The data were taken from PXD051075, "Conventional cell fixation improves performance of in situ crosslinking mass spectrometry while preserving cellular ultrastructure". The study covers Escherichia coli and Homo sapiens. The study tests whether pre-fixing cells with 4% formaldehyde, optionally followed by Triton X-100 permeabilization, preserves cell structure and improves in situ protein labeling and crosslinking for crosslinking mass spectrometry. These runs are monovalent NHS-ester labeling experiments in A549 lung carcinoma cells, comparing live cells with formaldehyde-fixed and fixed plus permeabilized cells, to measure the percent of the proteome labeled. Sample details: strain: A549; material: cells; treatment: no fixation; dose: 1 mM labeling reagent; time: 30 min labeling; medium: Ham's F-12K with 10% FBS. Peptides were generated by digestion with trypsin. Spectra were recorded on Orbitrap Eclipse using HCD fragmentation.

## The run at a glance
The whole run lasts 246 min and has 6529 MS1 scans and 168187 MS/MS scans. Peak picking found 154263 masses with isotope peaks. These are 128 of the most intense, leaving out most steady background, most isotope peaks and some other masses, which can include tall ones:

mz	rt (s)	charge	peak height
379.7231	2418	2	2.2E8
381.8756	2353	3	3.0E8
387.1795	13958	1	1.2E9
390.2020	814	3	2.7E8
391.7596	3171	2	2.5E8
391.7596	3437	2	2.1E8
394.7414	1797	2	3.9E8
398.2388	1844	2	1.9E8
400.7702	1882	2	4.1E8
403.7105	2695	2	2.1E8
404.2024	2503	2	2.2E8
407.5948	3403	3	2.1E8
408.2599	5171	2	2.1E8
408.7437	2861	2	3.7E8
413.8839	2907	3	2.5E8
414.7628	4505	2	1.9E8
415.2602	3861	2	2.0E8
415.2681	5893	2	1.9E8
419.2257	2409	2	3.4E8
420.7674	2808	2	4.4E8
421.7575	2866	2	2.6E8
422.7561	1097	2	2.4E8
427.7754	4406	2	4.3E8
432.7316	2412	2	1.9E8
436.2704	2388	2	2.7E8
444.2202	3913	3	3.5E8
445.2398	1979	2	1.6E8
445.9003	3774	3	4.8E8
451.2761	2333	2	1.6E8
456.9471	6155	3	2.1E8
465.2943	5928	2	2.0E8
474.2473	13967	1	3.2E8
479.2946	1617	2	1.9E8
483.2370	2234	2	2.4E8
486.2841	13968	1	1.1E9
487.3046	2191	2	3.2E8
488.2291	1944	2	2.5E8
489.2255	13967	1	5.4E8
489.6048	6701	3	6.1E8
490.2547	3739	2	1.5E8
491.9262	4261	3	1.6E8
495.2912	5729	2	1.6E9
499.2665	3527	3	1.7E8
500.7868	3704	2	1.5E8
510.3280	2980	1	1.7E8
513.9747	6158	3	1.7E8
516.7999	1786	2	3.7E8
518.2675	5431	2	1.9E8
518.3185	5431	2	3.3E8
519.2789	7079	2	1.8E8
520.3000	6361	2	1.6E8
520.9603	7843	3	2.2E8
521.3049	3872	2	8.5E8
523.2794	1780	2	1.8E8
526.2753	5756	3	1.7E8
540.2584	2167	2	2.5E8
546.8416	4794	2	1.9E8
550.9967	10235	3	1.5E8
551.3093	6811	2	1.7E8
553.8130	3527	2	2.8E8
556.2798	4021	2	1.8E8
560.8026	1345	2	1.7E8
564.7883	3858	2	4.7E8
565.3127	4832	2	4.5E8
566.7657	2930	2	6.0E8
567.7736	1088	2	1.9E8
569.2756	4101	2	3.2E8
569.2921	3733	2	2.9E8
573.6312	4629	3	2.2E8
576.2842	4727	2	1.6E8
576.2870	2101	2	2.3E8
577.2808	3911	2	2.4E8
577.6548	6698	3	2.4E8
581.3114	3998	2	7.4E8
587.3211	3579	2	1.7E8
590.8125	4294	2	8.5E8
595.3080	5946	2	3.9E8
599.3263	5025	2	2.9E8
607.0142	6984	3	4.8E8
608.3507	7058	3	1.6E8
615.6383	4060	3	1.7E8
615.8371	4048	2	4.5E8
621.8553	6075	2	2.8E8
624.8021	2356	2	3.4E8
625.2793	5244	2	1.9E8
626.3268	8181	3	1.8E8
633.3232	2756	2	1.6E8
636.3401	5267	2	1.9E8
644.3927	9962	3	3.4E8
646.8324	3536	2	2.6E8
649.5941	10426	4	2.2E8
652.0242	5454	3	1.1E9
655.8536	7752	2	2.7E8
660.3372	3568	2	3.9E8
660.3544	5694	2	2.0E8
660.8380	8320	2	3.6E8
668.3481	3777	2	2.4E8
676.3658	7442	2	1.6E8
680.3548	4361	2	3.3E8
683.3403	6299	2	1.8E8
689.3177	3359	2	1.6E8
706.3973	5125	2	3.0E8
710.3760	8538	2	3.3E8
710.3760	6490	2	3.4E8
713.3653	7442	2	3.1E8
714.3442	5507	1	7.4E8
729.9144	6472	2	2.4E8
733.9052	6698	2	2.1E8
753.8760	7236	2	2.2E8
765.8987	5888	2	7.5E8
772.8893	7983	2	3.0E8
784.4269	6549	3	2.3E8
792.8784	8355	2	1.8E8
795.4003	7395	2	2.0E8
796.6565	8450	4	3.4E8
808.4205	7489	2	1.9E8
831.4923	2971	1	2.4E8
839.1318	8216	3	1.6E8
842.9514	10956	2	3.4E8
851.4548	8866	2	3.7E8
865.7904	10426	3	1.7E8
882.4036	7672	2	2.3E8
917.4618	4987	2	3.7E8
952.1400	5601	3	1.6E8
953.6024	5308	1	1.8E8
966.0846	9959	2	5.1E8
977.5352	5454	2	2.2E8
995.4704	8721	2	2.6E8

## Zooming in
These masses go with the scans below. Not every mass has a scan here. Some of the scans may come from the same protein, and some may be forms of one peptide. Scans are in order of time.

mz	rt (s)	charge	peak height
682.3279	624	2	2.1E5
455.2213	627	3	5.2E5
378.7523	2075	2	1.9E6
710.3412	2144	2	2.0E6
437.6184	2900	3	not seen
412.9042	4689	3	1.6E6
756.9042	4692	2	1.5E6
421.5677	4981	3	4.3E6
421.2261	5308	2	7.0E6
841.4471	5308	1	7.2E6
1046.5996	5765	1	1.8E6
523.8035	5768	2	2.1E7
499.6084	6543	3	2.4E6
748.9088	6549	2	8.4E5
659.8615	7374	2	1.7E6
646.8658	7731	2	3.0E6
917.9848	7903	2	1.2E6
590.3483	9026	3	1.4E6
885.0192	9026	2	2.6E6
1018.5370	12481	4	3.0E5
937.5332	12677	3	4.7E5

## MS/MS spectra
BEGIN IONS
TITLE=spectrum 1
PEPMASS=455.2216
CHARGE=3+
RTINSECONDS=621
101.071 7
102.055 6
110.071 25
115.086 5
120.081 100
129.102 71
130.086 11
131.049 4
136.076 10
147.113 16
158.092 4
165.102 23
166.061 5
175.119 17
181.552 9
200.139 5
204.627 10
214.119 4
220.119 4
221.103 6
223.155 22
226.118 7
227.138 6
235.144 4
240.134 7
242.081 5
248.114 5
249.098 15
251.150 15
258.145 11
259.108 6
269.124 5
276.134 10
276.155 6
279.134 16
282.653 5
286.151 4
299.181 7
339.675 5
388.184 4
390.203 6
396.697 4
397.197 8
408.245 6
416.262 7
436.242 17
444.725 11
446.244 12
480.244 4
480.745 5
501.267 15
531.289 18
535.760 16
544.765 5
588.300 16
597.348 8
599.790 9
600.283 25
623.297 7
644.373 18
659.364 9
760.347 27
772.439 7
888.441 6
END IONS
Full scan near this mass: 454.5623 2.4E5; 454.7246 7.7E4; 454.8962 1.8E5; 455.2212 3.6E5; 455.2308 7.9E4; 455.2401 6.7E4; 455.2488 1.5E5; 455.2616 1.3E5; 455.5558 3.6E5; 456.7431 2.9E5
Sequence: FQEAKGDSPQEK [high]
Source protein: Transcription factor A, mitochondrial (TFAM, Q00059)
Ion assignments: {"147.113": "y(1)", "276.155": "y(2)", "501.267": "y(4)", "588.300": "y(5)", "760.347": "y(7)", "888.441": "y(8)", "444.725": "y(8)^2+", "480.244": "y(9)^2+", "544.765": "y(10)^2+", "276.134": "b(2)", "129.102": "y(1)-H2O", "130.086": "y(1)-NH3", "258.145": "y(2)-H2O", "535.760": "y(10)-H2O^2+", "599.790": "y(11)-H2O^2+", "600.283": "y(11)-NH3^2+", "259.108": "b(2)-NH3", "388.184": "int(KGDS)", "101.071": "imm. Q", "102.055": "imm. E", "120.081": "imm. F", "480.745": "y(9)^2+ iso1"}

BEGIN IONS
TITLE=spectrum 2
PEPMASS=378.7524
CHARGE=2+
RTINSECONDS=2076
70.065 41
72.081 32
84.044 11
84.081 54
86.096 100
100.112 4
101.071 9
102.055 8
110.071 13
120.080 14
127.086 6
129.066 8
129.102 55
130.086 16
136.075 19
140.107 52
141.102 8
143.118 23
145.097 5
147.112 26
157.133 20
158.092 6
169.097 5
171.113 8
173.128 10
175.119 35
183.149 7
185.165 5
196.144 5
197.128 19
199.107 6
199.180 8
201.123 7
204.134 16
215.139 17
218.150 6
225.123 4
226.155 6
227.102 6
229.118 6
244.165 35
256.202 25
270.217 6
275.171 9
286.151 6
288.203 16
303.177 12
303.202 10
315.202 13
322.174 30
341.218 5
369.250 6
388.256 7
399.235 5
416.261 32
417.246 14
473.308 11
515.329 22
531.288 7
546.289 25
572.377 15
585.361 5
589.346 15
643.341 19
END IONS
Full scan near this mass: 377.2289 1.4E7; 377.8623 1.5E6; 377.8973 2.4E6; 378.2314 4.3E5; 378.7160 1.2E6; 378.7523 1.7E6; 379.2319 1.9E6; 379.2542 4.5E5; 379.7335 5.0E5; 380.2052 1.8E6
Sequence: AIIALQK [fairly high]
Source protein: Ubiquitin-associated protein 1-like (UBAP1L, F5GYI3)
Ion assignments: {"147.112": "y(1)", "275.171": "y(2)", "388.256": "y(3)", "572.377": "y(5)", "369.250": "b(4)", "129.102": "y(1)-H2O", "130.086": "y(1)-NH3", "157.133": "a(2)", "270.217": "a(3)", "84.044": "imm. Q-NH3", "84.081": "imm. K-NH3", "86.096": "imm. L/I", "101.071": "imm. Q"}

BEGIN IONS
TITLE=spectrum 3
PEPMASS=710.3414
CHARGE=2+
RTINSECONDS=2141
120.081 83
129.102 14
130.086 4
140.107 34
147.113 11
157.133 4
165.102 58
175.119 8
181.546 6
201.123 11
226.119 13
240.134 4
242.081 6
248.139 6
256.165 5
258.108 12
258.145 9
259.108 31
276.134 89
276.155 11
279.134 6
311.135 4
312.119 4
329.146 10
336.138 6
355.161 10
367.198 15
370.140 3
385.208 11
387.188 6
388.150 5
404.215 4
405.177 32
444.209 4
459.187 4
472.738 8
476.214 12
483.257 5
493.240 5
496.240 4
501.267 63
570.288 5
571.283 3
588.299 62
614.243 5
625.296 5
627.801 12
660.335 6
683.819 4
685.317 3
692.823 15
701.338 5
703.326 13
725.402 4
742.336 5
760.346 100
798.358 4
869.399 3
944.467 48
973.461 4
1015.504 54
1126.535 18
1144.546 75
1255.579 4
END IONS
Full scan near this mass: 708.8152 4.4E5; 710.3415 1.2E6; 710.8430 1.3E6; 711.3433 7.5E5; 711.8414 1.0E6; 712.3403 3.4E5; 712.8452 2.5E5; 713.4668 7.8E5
Compared with scan 1, this peptide measures about 56.03 Da heavier. The peaks in common include that scan's b(2), y(1), y(2), y(4), y(5) and y(7). Moved by the same mass, divided by the ion's charge: that scan's y(8) to 944.467, y(8)^2+ to 472.738.
Sequence: FQEAK[+56.0262]GDSPQEK [fairly high]
Source protein: Transcription factor A, mitochondrial (TFAM, Q00059)
Ion assignments: {"147.113": "y(1)", "276.155": "y(2)", "404.215": "y(3)", "501.267": "y(4)", "588.299": "y(5)", "703.326": "y(6)", "760.346": "y(7)", "944.467": "y(8)", "472.738": "y(8)^2+", "1015.504": "y(9)", "276.134": "b(2)", "405.177": "b(3)", "476.214": "b(4)", "660.335": "b(5)", "129.102": "y(1)-H2O", "130.086": "y(1)-NH3", "258.145": "y(2)-H2O", "387.188": "y(3)-NH3", "483.257": "y(4)-H2O", "570.288": "y(5)-H2O", "685.317": "y(6)-H2O", "742.336": "y(7)-H2O", "627.801": "y(11)-H2O^2+", "259.108": "b(2)-NH3", "388.150": "b(3)-NH3", "459.187": "b(4)-NH3", "248.139": "a(2)", "701.338": "prec-H2O^2+", "226.119": "int(PQ)", "256.165": "int(AK[+56.0262])", "258.108": "int(QE)", "311.135": "int(QEA-H2O)", "329.146": "int(QEA)", "355.161": "int(PQE)", "367.198": "int(EAK[+56.0262]-H2O)", "385.208": "int(EAK[+56.0262])", "444.209": "int(K[+56.0262]GDS)", "120.081": "imm. F"}

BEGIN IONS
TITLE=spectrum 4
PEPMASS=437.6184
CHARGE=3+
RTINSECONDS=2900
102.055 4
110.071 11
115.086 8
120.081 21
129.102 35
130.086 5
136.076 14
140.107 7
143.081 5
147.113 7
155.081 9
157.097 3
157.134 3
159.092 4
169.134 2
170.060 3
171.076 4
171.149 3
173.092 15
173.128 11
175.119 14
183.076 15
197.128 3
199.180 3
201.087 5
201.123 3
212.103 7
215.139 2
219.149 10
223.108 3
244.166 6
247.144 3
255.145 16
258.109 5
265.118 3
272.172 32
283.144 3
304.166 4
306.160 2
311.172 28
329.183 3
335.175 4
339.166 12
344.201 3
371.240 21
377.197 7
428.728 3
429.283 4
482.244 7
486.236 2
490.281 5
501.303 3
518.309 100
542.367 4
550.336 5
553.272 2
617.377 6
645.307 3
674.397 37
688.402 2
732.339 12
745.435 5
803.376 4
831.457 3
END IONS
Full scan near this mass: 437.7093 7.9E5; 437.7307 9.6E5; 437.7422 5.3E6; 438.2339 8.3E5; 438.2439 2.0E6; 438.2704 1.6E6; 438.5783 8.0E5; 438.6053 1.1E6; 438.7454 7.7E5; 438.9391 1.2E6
Sequence: K[+56.0262]KELTLLGKPK [very low]
Source protein: Transcription factor A, mitochondrial (TFAM, Q00059), if the peptide is right
Ion assignments: {"147.113": "y(1)", "244.166": "y(2)", "429.283": "y(4)", "542.367": "y(5)", "129.102": "y(1)-H2O", "130.086": "y(1)-NH3", "157.134": "a(1)", "102.055": "imm. E"}

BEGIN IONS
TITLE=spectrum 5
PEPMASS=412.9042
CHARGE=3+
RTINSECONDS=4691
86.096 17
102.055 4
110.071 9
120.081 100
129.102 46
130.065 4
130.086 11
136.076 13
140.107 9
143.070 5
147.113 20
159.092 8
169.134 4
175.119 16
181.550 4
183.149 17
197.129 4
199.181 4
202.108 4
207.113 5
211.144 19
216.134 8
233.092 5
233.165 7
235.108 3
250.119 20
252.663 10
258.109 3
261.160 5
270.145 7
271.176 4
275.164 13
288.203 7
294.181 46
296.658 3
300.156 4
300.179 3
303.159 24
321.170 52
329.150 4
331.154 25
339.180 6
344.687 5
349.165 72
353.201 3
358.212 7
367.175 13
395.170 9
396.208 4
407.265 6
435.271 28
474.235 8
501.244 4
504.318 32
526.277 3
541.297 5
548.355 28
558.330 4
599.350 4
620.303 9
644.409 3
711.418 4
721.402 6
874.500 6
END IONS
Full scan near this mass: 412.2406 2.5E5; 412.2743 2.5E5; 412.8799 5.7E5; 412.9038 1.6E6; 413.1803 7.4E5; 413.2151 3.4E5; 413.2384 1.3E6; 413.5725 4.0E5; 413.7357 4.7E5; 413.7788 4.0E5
Sequence: FSKEQLPIFK [high]
Source protein: Transcription factor A, mitochondrial (TFAM, Q00059)
Ion assignments: {"147.113": "y(1)", "294.181": "y(2)", "407.265": "y(3)", "504.318": "y(4)", "252.663": "y(4)^2+", "874.500": "y(7)", "235.108": "b(2)", "620.303": "b(5)", "129.102": "y(1)-H2O", "130.086": "y(1)-NH3", "474.235": "b(4)-H2O", "207.113": "a(2)", "358.212": "int(PIF)", "86.096": "imm. L/I", "102.055": "imm. E", "120.081": "imm. F"}

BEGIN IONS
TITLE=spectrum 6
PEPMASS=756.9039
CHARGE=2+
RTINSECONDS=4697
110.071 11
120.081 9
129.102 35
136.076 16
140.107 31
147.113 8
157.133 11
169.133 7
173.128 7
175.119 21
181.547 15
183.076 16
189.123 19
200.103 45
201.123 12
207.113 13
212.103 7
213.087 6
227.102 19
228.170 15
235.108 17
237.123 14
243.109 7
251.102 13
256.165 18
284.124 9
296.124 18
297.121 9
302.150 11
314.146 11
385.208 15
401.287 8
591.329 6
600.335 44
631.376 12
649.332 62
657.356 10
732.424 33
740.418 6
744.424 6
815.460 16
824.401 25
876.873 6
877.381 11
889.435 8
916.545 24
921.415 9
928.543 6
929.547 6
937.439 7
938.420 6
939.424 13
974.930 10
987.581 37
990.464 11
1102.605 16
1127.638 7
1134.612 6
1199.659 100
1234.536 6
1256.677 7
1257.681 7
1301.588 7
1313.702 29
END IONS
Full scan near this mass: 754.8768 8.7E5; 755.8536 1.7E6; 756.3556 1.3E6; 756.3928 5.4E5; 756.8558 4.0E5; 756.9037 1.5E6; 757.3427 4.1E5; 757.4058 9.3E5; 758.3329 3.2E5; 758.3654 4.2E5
Sequence: AQNPDAK[+56.0262]TTELIR [fairly high]
Source protein: Transcription factor A, mitochondrial (TFAM, Q00059)
Ion assignments: {"175.119": "y(1)", "401.287": "y(3)", "631.376": "y(5)", "732.424": "y(6)", "916.545": "y(7)", "987.581": "y(8)", "1102.605": "y(9)", "1199.659": "y(10)", "600.335": "y(10)^2+", "1313.702": "y(11)", "657.356": "y(11)^2+", "200.103": "b(2)", "314.146": "b(3)", "591.329": "y(10)-H2O^2+", "183.076": "b(2)-NH3", "297.121": "b(3)-NH3", "212.103": "int(NP)", "213.087": "int(PD)", "228.170": "int(AK[+56.0262]-CO)", "243.109": "int(QN)", "256.165": "int(AK[+56.0262])", "284.124": "int(PDA)"}

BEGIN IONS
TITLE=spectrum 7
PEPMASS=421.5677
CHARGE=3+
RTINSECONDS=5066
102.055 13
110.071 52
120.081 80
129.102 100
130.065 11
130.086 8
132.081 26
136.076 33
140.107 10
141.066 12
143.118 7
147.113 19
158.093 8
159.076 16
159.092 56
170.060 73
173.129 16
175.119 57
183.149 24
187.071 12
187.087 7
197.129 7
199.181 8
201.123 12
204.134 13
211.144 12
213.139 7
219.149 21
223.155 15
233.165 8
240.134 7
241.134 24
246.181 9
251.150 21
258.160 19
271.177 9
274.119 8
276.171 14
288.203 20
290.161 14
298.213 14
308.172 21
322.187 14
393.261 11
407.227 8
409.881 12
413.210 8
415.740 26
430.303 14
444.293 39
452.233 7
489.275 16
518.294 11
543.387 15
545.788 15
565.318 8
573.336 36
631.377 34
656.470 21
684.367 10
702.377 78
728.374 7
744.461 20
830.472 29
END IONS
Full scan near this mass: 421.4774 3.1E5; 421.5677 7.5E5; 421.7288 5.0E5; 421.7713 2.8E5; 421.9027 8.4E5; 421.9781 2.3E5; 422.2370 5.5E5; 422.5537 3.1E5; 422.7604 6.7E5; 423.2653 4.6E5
Sequence: WVFKEEGVLR [high]
Source protein: Dolichyl-diphosphooligosaccharide--protein glycosyltransferase 48 kDa subunit (DDOST, P39656)
Ion assignments: {"175.119": "y(1)", "288.203": "y(2)", "444.293": "y(4)", "573.336": "y(5)", "702.377": "y(6)", "830.472": "y(7)", "415.740": "y(7)^2+", "489.275": "y(8)^2+", "158.093": "y(1)-NH3", "271.177": "y(2)-NH3", "684.367": "y(6)-H2O", "407.227": "y(7)-NH3^2+", "258.160": "a(2)", "102.055": "imm. E", "120.081": "imm. F", "159.092": "imm. W"}

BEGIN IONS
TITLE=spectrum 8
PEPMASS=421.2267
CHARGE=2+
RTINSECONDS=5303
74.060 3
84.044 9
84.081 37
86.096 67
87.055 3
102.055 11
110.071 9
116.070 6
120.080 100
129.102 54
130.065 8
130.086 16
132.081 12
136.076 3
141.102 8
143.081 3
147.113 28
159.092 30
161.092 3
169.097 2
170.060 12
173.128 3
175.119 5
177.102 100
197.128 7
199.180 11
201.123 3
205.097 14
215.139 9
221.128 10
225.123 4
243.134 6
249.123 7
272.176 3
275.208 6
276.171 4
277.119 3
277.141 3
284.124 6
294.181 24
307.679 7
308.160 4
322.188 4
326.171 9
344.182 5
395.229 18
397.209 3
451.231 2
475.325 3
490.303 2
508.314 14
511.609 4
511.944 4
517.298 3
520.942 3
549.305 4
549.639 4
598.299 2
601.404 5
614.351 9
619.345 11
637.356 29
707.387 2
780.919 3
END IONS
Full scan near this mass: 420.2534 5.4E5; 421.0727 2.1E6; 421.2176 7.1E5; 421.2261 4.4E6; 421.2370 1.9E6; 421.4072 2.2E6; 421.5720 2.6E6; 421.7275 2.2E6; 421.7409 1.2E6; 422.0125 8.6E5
Sequence: GFELTFK [high]
Source protein: Dolichyl-diphosphooligosaccharide--protein glycosyltransferase 48 kDa subunit (DDOST, P39656)
Ion assignments: {"147.113": "y(1)", "294.181": "y(2)", "395.229": "y(3)", "508.314": "y(4)", "637.356": "y(5)", "205.097": "b(2)", "129.102": "y(1)-H2O", "130.086": "y(1)-NH3", "276.171": "y(2)-H2O", "490.303": "y(4)-H2O", "619.345": "y(5)-H2O", "177.102": "a(2)", "197.128": "int(LT-H2O)", "215.139": "int(LT)", "221.128": "int(TF-CO)", "225.123": "int(EL-H2O)", "243.134": "int(EL)", "249.123": "int(TF)", "277.119": "int(FE)", "326.171": "int(ELT-H2O)", "344.182": "int(ELT)", "74.060": "imm. T", "84.044": "imm. E-H2O", "84.081": "imm. K-NH3", "86.096": "imm. L/I", "102.055": "imm. E", "120.080": "imm. F"}

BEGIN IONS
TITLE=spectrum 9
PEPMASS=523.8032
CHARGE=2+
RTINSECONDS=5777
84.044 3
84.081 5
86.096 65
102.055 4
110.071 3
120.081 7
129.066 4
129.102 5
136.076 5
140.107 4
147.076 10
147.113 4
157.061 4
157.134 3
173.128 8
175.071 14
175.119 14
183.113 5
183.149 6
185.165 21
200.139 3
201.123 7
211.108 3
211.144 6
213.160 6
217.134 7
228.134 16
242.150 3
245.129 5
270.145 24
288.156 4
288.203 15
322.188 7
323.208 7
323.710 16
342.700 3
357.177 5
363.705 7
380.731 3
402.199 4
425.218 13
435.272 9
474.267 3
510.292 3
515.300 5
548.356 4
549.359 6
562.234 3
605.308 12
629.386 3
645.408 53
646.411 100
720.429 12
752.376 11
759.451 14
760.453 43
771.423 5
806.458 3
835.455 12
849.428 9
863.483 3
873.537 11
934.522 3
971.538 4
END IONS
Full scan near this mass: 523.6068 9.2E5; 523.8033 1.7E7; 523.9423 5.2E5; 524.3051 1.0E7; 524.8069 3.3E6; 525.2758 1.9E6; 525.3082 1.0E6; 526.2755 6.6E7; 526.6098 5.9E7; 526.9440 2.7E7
Sequence: SSLNPILFR [high]
Source protein: Dolichyl-diphosphooligosaccharide--protein glycosyltransferase 48 kDa subunit (DDOST, P39656)
Ion assignments: {"175.119": "y(1)", "322.188": "y(2)", "435.272": "y(3)", "548.356": "y(4)", "645.408": "y(5)", "323.208": "y(5)^2+", "759.451": "y(6)", "175.071": "b(2)", "288.156": "b(3)", "402.199": "b(4)", "157.061": "b(2)-H2O", "270.145": "b(3)-H2O", "147.076": "a(2)", "86.096": "imm. L/I", "120.081": "imm. F"}

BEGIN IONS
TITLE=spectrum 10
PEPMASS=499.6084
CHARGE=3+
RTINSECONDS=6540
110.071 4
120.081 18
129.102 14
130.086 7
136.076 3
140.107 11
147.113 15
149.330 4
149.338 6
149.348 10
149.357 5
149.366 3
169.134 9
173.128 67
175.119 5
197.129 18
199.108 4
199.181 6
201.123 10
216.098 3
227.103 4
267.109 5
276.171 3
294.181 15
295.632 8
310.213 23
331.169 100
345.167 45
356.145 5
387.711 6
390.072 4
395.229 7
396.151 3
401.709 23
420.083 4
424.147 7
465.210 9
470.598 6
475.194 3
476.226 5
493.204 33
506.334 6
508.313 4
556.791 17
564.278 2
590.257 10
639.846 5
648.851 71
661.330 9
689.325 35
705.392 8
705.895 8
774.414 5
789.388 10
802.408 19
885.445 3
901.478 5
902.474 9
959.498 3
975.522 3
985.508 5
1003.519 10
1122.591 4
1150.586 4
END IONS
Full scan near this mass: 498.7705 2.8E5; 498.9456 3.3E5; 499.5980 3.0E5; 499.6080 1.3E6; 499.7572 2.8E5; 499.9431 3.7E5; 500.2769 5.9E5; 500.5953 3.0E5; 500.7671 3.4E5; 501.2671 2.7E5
Relative to scan 8, this peptide measures about 655.36 Da heavier. Recurring here: that scan's y(1), y(2), y(3) and y(4).
Sequence: SLK[+56.0262]DRGFELTFK [fairly high]
Source protein: Dolichyl-diphosphooligosaccharide--protein glycosyltransferase 48 kDa subunit (DDOST, P39656)
Ion assignments: {"147.113": "y(1)", "294.181": "y(2)", "395.229": "y(3)", "508.313": "y(4)", "556.791": "y(9)^2+", "648.851": "y(10)^2+", "705.392": "y(11)^2+", "470.598": "y(11)^3+", "201.123": "b(2)", "129.102": "y(1)-H2O", "130.086": "y(1)-NH3", "276.171": "y(2)-H2O", "639.846": "y(10)-H2O^2+", "173.128": "a(2)", "476.226": "int(DRGF)", "120.081": "imm. F", "705.895": "y(11)^2+ iso1"}

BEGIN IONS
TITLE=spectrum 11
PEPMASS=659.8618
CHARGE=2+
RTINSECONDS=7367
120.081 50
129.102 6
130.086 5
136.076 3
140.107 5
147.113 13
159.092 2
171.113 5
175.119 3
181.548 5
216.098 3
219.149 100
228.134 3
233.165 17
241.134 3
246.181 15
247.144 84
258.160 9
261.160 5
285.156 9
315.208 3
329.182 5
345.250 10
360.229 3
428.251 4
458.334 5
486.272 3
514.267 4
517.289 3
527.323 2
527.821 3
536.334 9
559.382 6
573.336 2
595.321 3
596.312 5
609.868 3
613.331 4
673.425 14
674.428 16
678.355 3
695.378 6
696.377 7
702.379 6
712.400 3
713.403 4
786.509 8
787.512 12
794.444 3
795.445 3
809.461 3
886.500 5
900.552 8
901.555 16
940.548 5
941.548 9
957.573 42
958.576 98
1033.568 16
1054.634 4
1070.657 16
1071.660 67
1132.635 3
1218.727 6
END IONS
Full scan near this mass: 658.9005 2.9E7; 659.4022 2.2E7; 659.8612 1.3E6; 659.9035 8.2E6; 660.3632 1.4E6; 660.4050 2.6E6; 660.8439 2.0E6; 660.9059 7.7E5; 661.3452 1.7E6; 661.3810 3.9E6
Sequence: WVFK[+56.0262]EEGVLR [low]
Source protein: Dolichyl-diphosphooligosaccharide--protein glycosyltransferase 48 kDa subunit (DDOST, P39656), if the peptide is right
Ion assignments: {"175.119": "y(1)", "573.336": "y(5)", "702.379": "y(6)", "886.500": "y(7)", "1033.568": "y(8)", "517.289": "y(8)^2+", "1132.635": "y(9)", "258.160": "a(2)", "120.081": "imm. F", "159.092": "imm. W"}

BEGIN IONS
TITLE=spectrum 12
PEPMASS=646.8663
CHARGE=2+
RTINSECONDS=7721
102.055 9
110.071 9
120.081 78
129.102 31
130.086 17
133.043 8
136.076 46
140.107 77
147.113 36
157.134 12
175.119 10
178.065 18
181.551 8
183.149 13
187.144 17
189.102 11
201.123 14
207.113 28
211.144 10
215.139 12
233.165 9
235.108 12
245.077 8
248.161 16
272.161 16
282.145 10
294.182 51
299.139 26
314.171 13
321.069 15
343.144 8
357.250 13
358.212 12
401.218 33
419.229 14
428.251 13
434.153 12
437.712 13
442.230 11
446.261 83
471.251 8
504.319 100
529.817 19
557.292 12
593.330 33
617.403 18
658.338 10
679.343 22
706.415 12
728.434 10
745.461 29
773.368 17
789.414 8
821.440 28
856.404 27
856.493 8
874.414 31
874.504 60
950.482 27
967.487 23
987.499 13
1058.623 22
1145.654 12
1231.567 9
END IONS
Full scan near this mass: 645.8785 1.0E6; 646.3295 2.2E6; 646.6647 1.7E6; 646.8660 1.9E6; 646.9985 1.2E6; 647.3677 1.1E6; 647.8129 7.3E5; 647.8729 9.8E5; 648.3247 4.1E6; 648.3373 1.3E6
Against scan 5, the neutral mass is about 56.03 Da heavier. Recurring here: scan 5's b(2), y(1), y(2), y(4) and y(7).
Sequence: FSK[+56.0262]EQLPIFK [fairly high]
Source protein: Transcription factor A, mitochondrial (TFAM, Q00059)
Ion assignments: {"147.113": "y(1)", "294.182": "y(2)", "504.319": "y(4)", "617.403": "y(5)", "745.461": "y(6)", "874.504": "y(7)", "1058.623": "y(8)", "529.817": "y(8)^2+", "1145.654": "y(9)", "235.108": "b(2)", "419.229": "b(3)", "789.414": "b(6)", "129.102": "y(1)-H2O", "130.086": "y(1)-NH3", "728.434": "y(6)-NH3", "856.493": "y(7)-H2O", "401.218": "b(3)-H2O", "207.113": "a(2)", "358.212": "int(PIF)", "442.230": "int(K[+56.0262]EQ)", "102.055": "imm. E", "120.081": "imm. F"}

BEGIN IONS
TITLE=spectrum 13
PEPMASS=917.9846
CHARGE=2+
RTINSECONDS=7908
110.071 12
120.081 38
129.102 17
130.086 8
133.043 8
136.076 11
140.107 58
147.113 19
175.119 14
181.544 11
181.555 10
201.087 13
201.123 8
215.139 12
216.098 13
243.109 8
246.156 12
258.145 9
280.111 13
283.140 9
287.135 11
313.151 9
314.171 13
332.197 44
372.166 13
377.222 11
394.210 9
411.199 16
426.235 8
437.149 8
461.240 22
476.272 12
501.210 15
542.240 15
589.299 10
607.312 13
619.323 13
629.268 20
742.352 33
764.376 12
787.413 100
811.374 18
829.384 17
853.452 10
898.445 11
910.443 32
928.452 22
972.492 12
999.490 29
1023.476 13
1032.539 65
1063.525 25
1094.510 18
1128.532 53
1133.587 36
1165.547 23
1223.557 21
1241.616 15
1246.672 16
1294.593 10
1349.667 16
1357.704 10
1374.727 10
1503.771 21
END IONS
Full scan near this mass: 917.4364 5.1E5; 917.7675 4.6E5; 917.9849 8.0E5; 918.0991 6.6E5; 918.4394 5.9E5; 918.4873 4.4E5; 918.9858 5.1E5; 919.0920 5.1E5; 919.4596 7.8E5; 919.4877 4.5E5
Sequence: FK[+56.0262]EQLTPSQIMSLEK [fairly high]
Source protein: Transcription factor A, mitochondrial (TFAM, Q00059)
Ion assignments: {"147.113": "y(1)", "476.272": "y(4)", "607.312": "y(5)", "1032.539": "y(9)", "1133.587": "y(10)", "1246.672": "y(11)", "1374.727": "y(12)", "1503.771": "y(13)", "332.197": "b(2)", "461.240": "b(3)", "589.299": "b(4)", "129.102": "y(1)-H2O", "130.086": "y(1)-NH3", "258.145": "y(2)-H2O", "1357.704": "y(12)-NH3", "313.151": "int(PSQ)", "426.235": "int(PSQI)", "120.081": "imm. F"}

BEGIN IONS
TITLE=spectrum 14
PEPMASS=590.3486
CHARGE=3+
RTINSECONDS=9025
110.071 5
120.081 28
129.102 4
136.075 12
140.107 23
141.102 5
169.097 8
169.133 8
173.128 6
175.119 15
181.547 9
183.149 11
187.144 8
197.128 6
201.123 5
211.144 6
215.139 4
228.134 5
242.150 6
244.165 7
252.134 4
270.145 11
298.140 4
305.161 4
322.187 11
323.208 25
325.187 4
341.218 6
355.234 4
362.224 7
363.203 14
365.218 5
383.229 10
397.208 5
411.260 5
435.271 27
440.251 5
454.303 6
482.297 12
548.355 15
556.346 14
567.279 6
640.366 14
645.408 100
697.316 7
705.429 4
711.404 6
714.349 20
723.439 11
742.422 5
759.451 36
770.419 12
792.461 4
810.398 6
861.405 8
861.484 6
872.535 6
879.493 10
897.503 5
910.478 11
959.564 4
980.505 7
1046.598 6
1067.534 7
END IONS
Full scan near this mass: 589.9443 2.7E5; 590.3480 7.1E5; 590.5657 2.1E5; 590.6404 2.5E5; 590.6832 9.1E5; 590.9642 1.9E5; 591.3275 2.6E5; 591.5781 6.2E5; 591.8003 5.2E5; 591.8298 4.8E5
Compared with scan 9, this peptide measures about 722.43 Da heavier. Shared peaks include scan 9's y(1), y(2), y(3), y(4), y(5), y(5)^2+ and y(6). Shifted by that mass: scan 9's b(2) to 897.503 (b(9) here).
Sequence: APTIVGK[+56.0262]SSLNPILFR [fairly high]
Source protein: Dolichyl-diphosphooligosaccharide--protein glycosyltransferase 48 kDa subunit (DDOST, P39656)
Ion assignments: {"175.119": "y(1)", "322.187": "y(2)", "435.271": "y(3)", "548.355": "y(4)", "645.408": "y(5)", "323.208": "y(5)^2+", "759.451": "y(6)", "872.535": "y(7)", "959.564": "y(8)", "1046.598": "y(9)", "169.097": "b(2)", "270.145": "b(3)", "383.229": "b(4)", "482.297": "b(5)", "723.439": "b(7)", "362.224": "b(7)^2+", "897.503": "b(9)", "305.161": "y(2)-NH3", "742.422": "y(6)-NH3", "252.134": "b(3)-H2O", "365.218": "b(4)-H2O", "705.429": "b(7)-H2O", "792.461": "b(8)-H2O", "879.493": "b(9)-H2O", "440.251": "b(9)-H2O^2+", "141.102": "a(2)", "242.150": "a(3)", "355.234": "a(4)", "454.303": "a(5)", "173.128": "int(SL-CO)", "183.149": "int(PI-CO)", "187.144": "int(TI-CO)", "197.128": "int(TI-H2O)", "201.123": "int(SL)", "211.144": "int(PI)", "215.139": "int(TI)", "228.134": "int(LN)", "325.187": "int(LNP)", "341.218": "int(VGK[+56.0262])", "411.260": "int(PTIV)", "120.081": "imm. F"}

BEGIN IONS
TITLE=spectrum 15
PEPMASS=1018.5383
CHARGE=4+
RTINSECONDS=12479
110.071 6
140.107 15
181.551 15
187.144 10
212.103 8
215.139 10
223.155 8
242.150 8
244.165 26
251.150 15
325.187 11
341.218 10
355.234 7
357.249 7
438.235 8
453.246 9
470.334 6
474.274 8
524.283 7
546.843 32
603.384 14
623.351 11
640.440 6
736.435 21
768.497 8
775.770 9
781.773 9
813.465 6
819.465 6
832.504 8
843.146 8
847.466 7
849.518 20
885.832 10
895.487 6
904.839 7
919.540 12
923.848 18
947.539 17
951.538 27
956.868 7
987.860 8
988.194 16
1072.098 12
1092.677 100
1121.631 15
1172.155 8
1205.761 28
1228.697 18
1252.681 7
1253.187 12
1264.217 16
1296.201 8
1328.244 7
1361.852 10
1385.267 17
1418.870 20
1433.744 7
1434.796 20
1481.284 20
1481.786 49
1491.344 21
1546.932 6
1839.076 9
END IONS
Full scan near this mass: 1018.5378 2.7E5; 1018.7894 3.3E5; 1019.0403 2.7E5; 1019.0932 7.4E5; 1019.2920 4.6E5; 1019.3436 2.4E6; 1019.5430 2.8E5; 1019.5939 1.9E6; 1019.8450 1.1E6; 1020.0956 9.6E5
Sequence: ALGQEGVSPATVPC[+57.0215]ISPELLAHLLGQAMAHAPQPLLPMR [low]
Source protein: Paraneoplastic antigen Ma2 (PNMA2, Q9UL42), if the peptide is right
Ion assignments: {"951.538": "y(8)", "1252.681": "y(23)^2+", "1296.201": "y(24)^2+", "1481.284": "y(27)^2+", "987.860": "y(27)^3+", "242.150": "b(3)", "110.071": "imm. H", "988.194": "y(27)^3+ iso1", "1253.187": "y(23)^2+ iso1", "1481.786": "y(27)^2+ iso1"}

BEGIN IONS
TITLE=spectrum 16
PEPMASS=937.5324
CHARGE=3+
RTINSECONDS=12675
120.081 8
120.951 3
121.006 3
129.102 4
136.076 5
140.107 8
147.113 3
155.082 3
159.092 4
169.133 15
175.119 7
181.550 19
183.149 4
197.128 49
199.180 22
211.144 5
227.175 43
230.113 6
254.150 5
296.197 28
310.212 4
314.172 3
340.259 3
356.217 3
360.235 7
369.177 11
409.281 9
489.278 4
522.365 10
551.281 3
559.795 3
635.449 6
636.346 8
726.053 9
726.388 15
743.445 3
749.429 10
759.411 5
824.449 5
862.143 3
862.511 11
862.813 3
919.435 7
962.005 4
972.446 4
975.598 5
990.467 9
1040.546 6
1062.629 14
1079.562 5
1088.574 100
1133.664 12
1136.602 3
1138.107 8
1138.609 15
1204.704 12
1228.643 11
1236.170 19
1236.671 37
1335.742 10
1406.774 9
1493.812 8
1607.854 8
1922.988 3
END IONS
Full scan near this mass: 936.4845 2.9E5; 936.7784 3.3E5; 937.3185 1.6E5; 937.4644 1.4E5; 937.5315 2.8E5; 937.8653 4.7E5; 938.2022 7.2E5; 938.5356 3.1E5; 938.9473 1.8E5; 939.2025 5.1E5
Sequence: LLIPVVPGVDSLNSAMAASILLFEGKR [high]
Source protein: rRNA methyltransferase 3, mitochondrial (MRM3, Q9HC36)
Ion assignments: {"175.119": "y(1)", "360.235": "y(3)", "489.278": "y(4)", "636.346": "y(5)", "749.429": "y(6)", "862.511": "y(7)", "975.598": "y(8)", "1062.629": "y(9)", "1133.664": "y(10)", "1204.704": "y(11)", "1335.742": "y(12)", "1406.774": "y(13)", "1493.812": "y(14)", "1607.854": "y(15)", "1922.988": "y(18)", "962.005": "y(18)^2+", "1088.574": "y(21)^2+", "1138.107": "y(22)^2+", "1236.170": "y(24)^2+", "824.449": "y(24)^3+", "862.143": "y(25)^3+", "227.175": "b(2)", "340.259": "b(3)", "635.449": "b(6)", "1079.562": "y(21)-H2O^2+", "199.180": "a(2)", "155.082": "int(PG)", "169.133": "int(PV-CO)", "183.149": "int(IP-CO)", "197.128": "int(PV)", "211.144": "int(IP)", "230.113": "int(AAS)", "254.150": "int(VPG)", "296.197": "int(PVV)", "310.212": "int(IPV)", "369.177": "int(PGVD)", "409.281": "int(IPVV)", "120.081": "imm. F", "1138.609": "y(22)^2+ iso1", "1236.671": "y(24)^2+ iso1"}

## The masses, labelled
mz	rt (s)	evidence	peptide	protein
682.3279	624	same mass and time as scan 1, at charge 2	FQEAKGDSPQEK	TFAM
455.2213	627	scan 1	FQEAKGDSPQEK	TFAM
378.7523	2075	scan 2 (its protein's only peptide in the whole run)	AIIALQK	UBAP1L (rests on one peptide)
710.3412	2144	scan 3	FQEAK[+56.0262]GDSPQEK	TFAM
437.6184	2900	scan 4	K[+56.0262]KELTLLGKPK (only a guess)	TFAM, if the peptide is right
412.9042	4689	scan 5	FSKEQLPIFK	TFAM
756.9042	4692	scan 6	AQNPDAK[+56.0262]TTELIR	TFAM
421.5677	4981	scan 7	WVFKEEGVLR	DDOST
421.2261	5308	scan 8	GFELTFK	DDOST
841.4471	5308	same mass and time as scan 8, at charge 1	GFELTFK	DDOST
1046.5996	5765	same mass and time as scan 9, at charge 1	SSLNPILFR	DDOST
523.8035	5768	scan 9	SSLNPILFR	DDOST
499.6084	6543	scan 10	SLK[+56.0262]DRGFELTFK	DDOST
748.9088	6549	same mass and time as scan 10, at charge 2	SLK[+56.0262]DRGFELTFK	DDOST
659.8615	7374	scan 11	WVFK[+56.0262]EEGVLR (only a guess)	DDOST, if the peptide is right
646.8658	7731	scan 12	FSK[+56.0262]EQLPIFK	TFAM
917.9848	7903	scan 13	FK[+56.0262]EQLTPSQIMSLEK	TFAM
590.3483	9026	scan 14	APTIVGK[+56.0262]SSLNPILFR	DDOST
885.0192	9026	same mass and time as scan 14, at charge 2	APTIVGK[+56.0262]SSLNPILFR	DDOST
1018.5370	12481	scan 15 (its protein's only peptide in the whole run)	ALGQEGVSPATVPC[+57.0215]ISPELLAHLLGQAMAHAPQPLLPMR (uncertain)	PNMA2, if the peptide is right (rests on one peptide)
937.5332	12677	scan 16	LLIPVVPGVDSLNSAMAASILLFEGKR	MRM3

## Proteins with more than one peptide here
- Scans 1, 3, 5, 6, 12 and 13: 4 peptides of Transcription factor A, mitochondrial (TFAM, Q00059). These scans cover residues 60-82, 117-131 and 170-181 of its 246 residues. Scan 4 may belong here too.
- Scans 7, 8, 9, 10 and 14: 5 peptides of Dolichyl-diphosphooligosaccharide--protein glycosyltransferase 48 kDa subunit (DDOST, P39656). These scans cover residues 66-77, 183-198 and 298-307 of its 456 residues. Scan 11 may belong here too.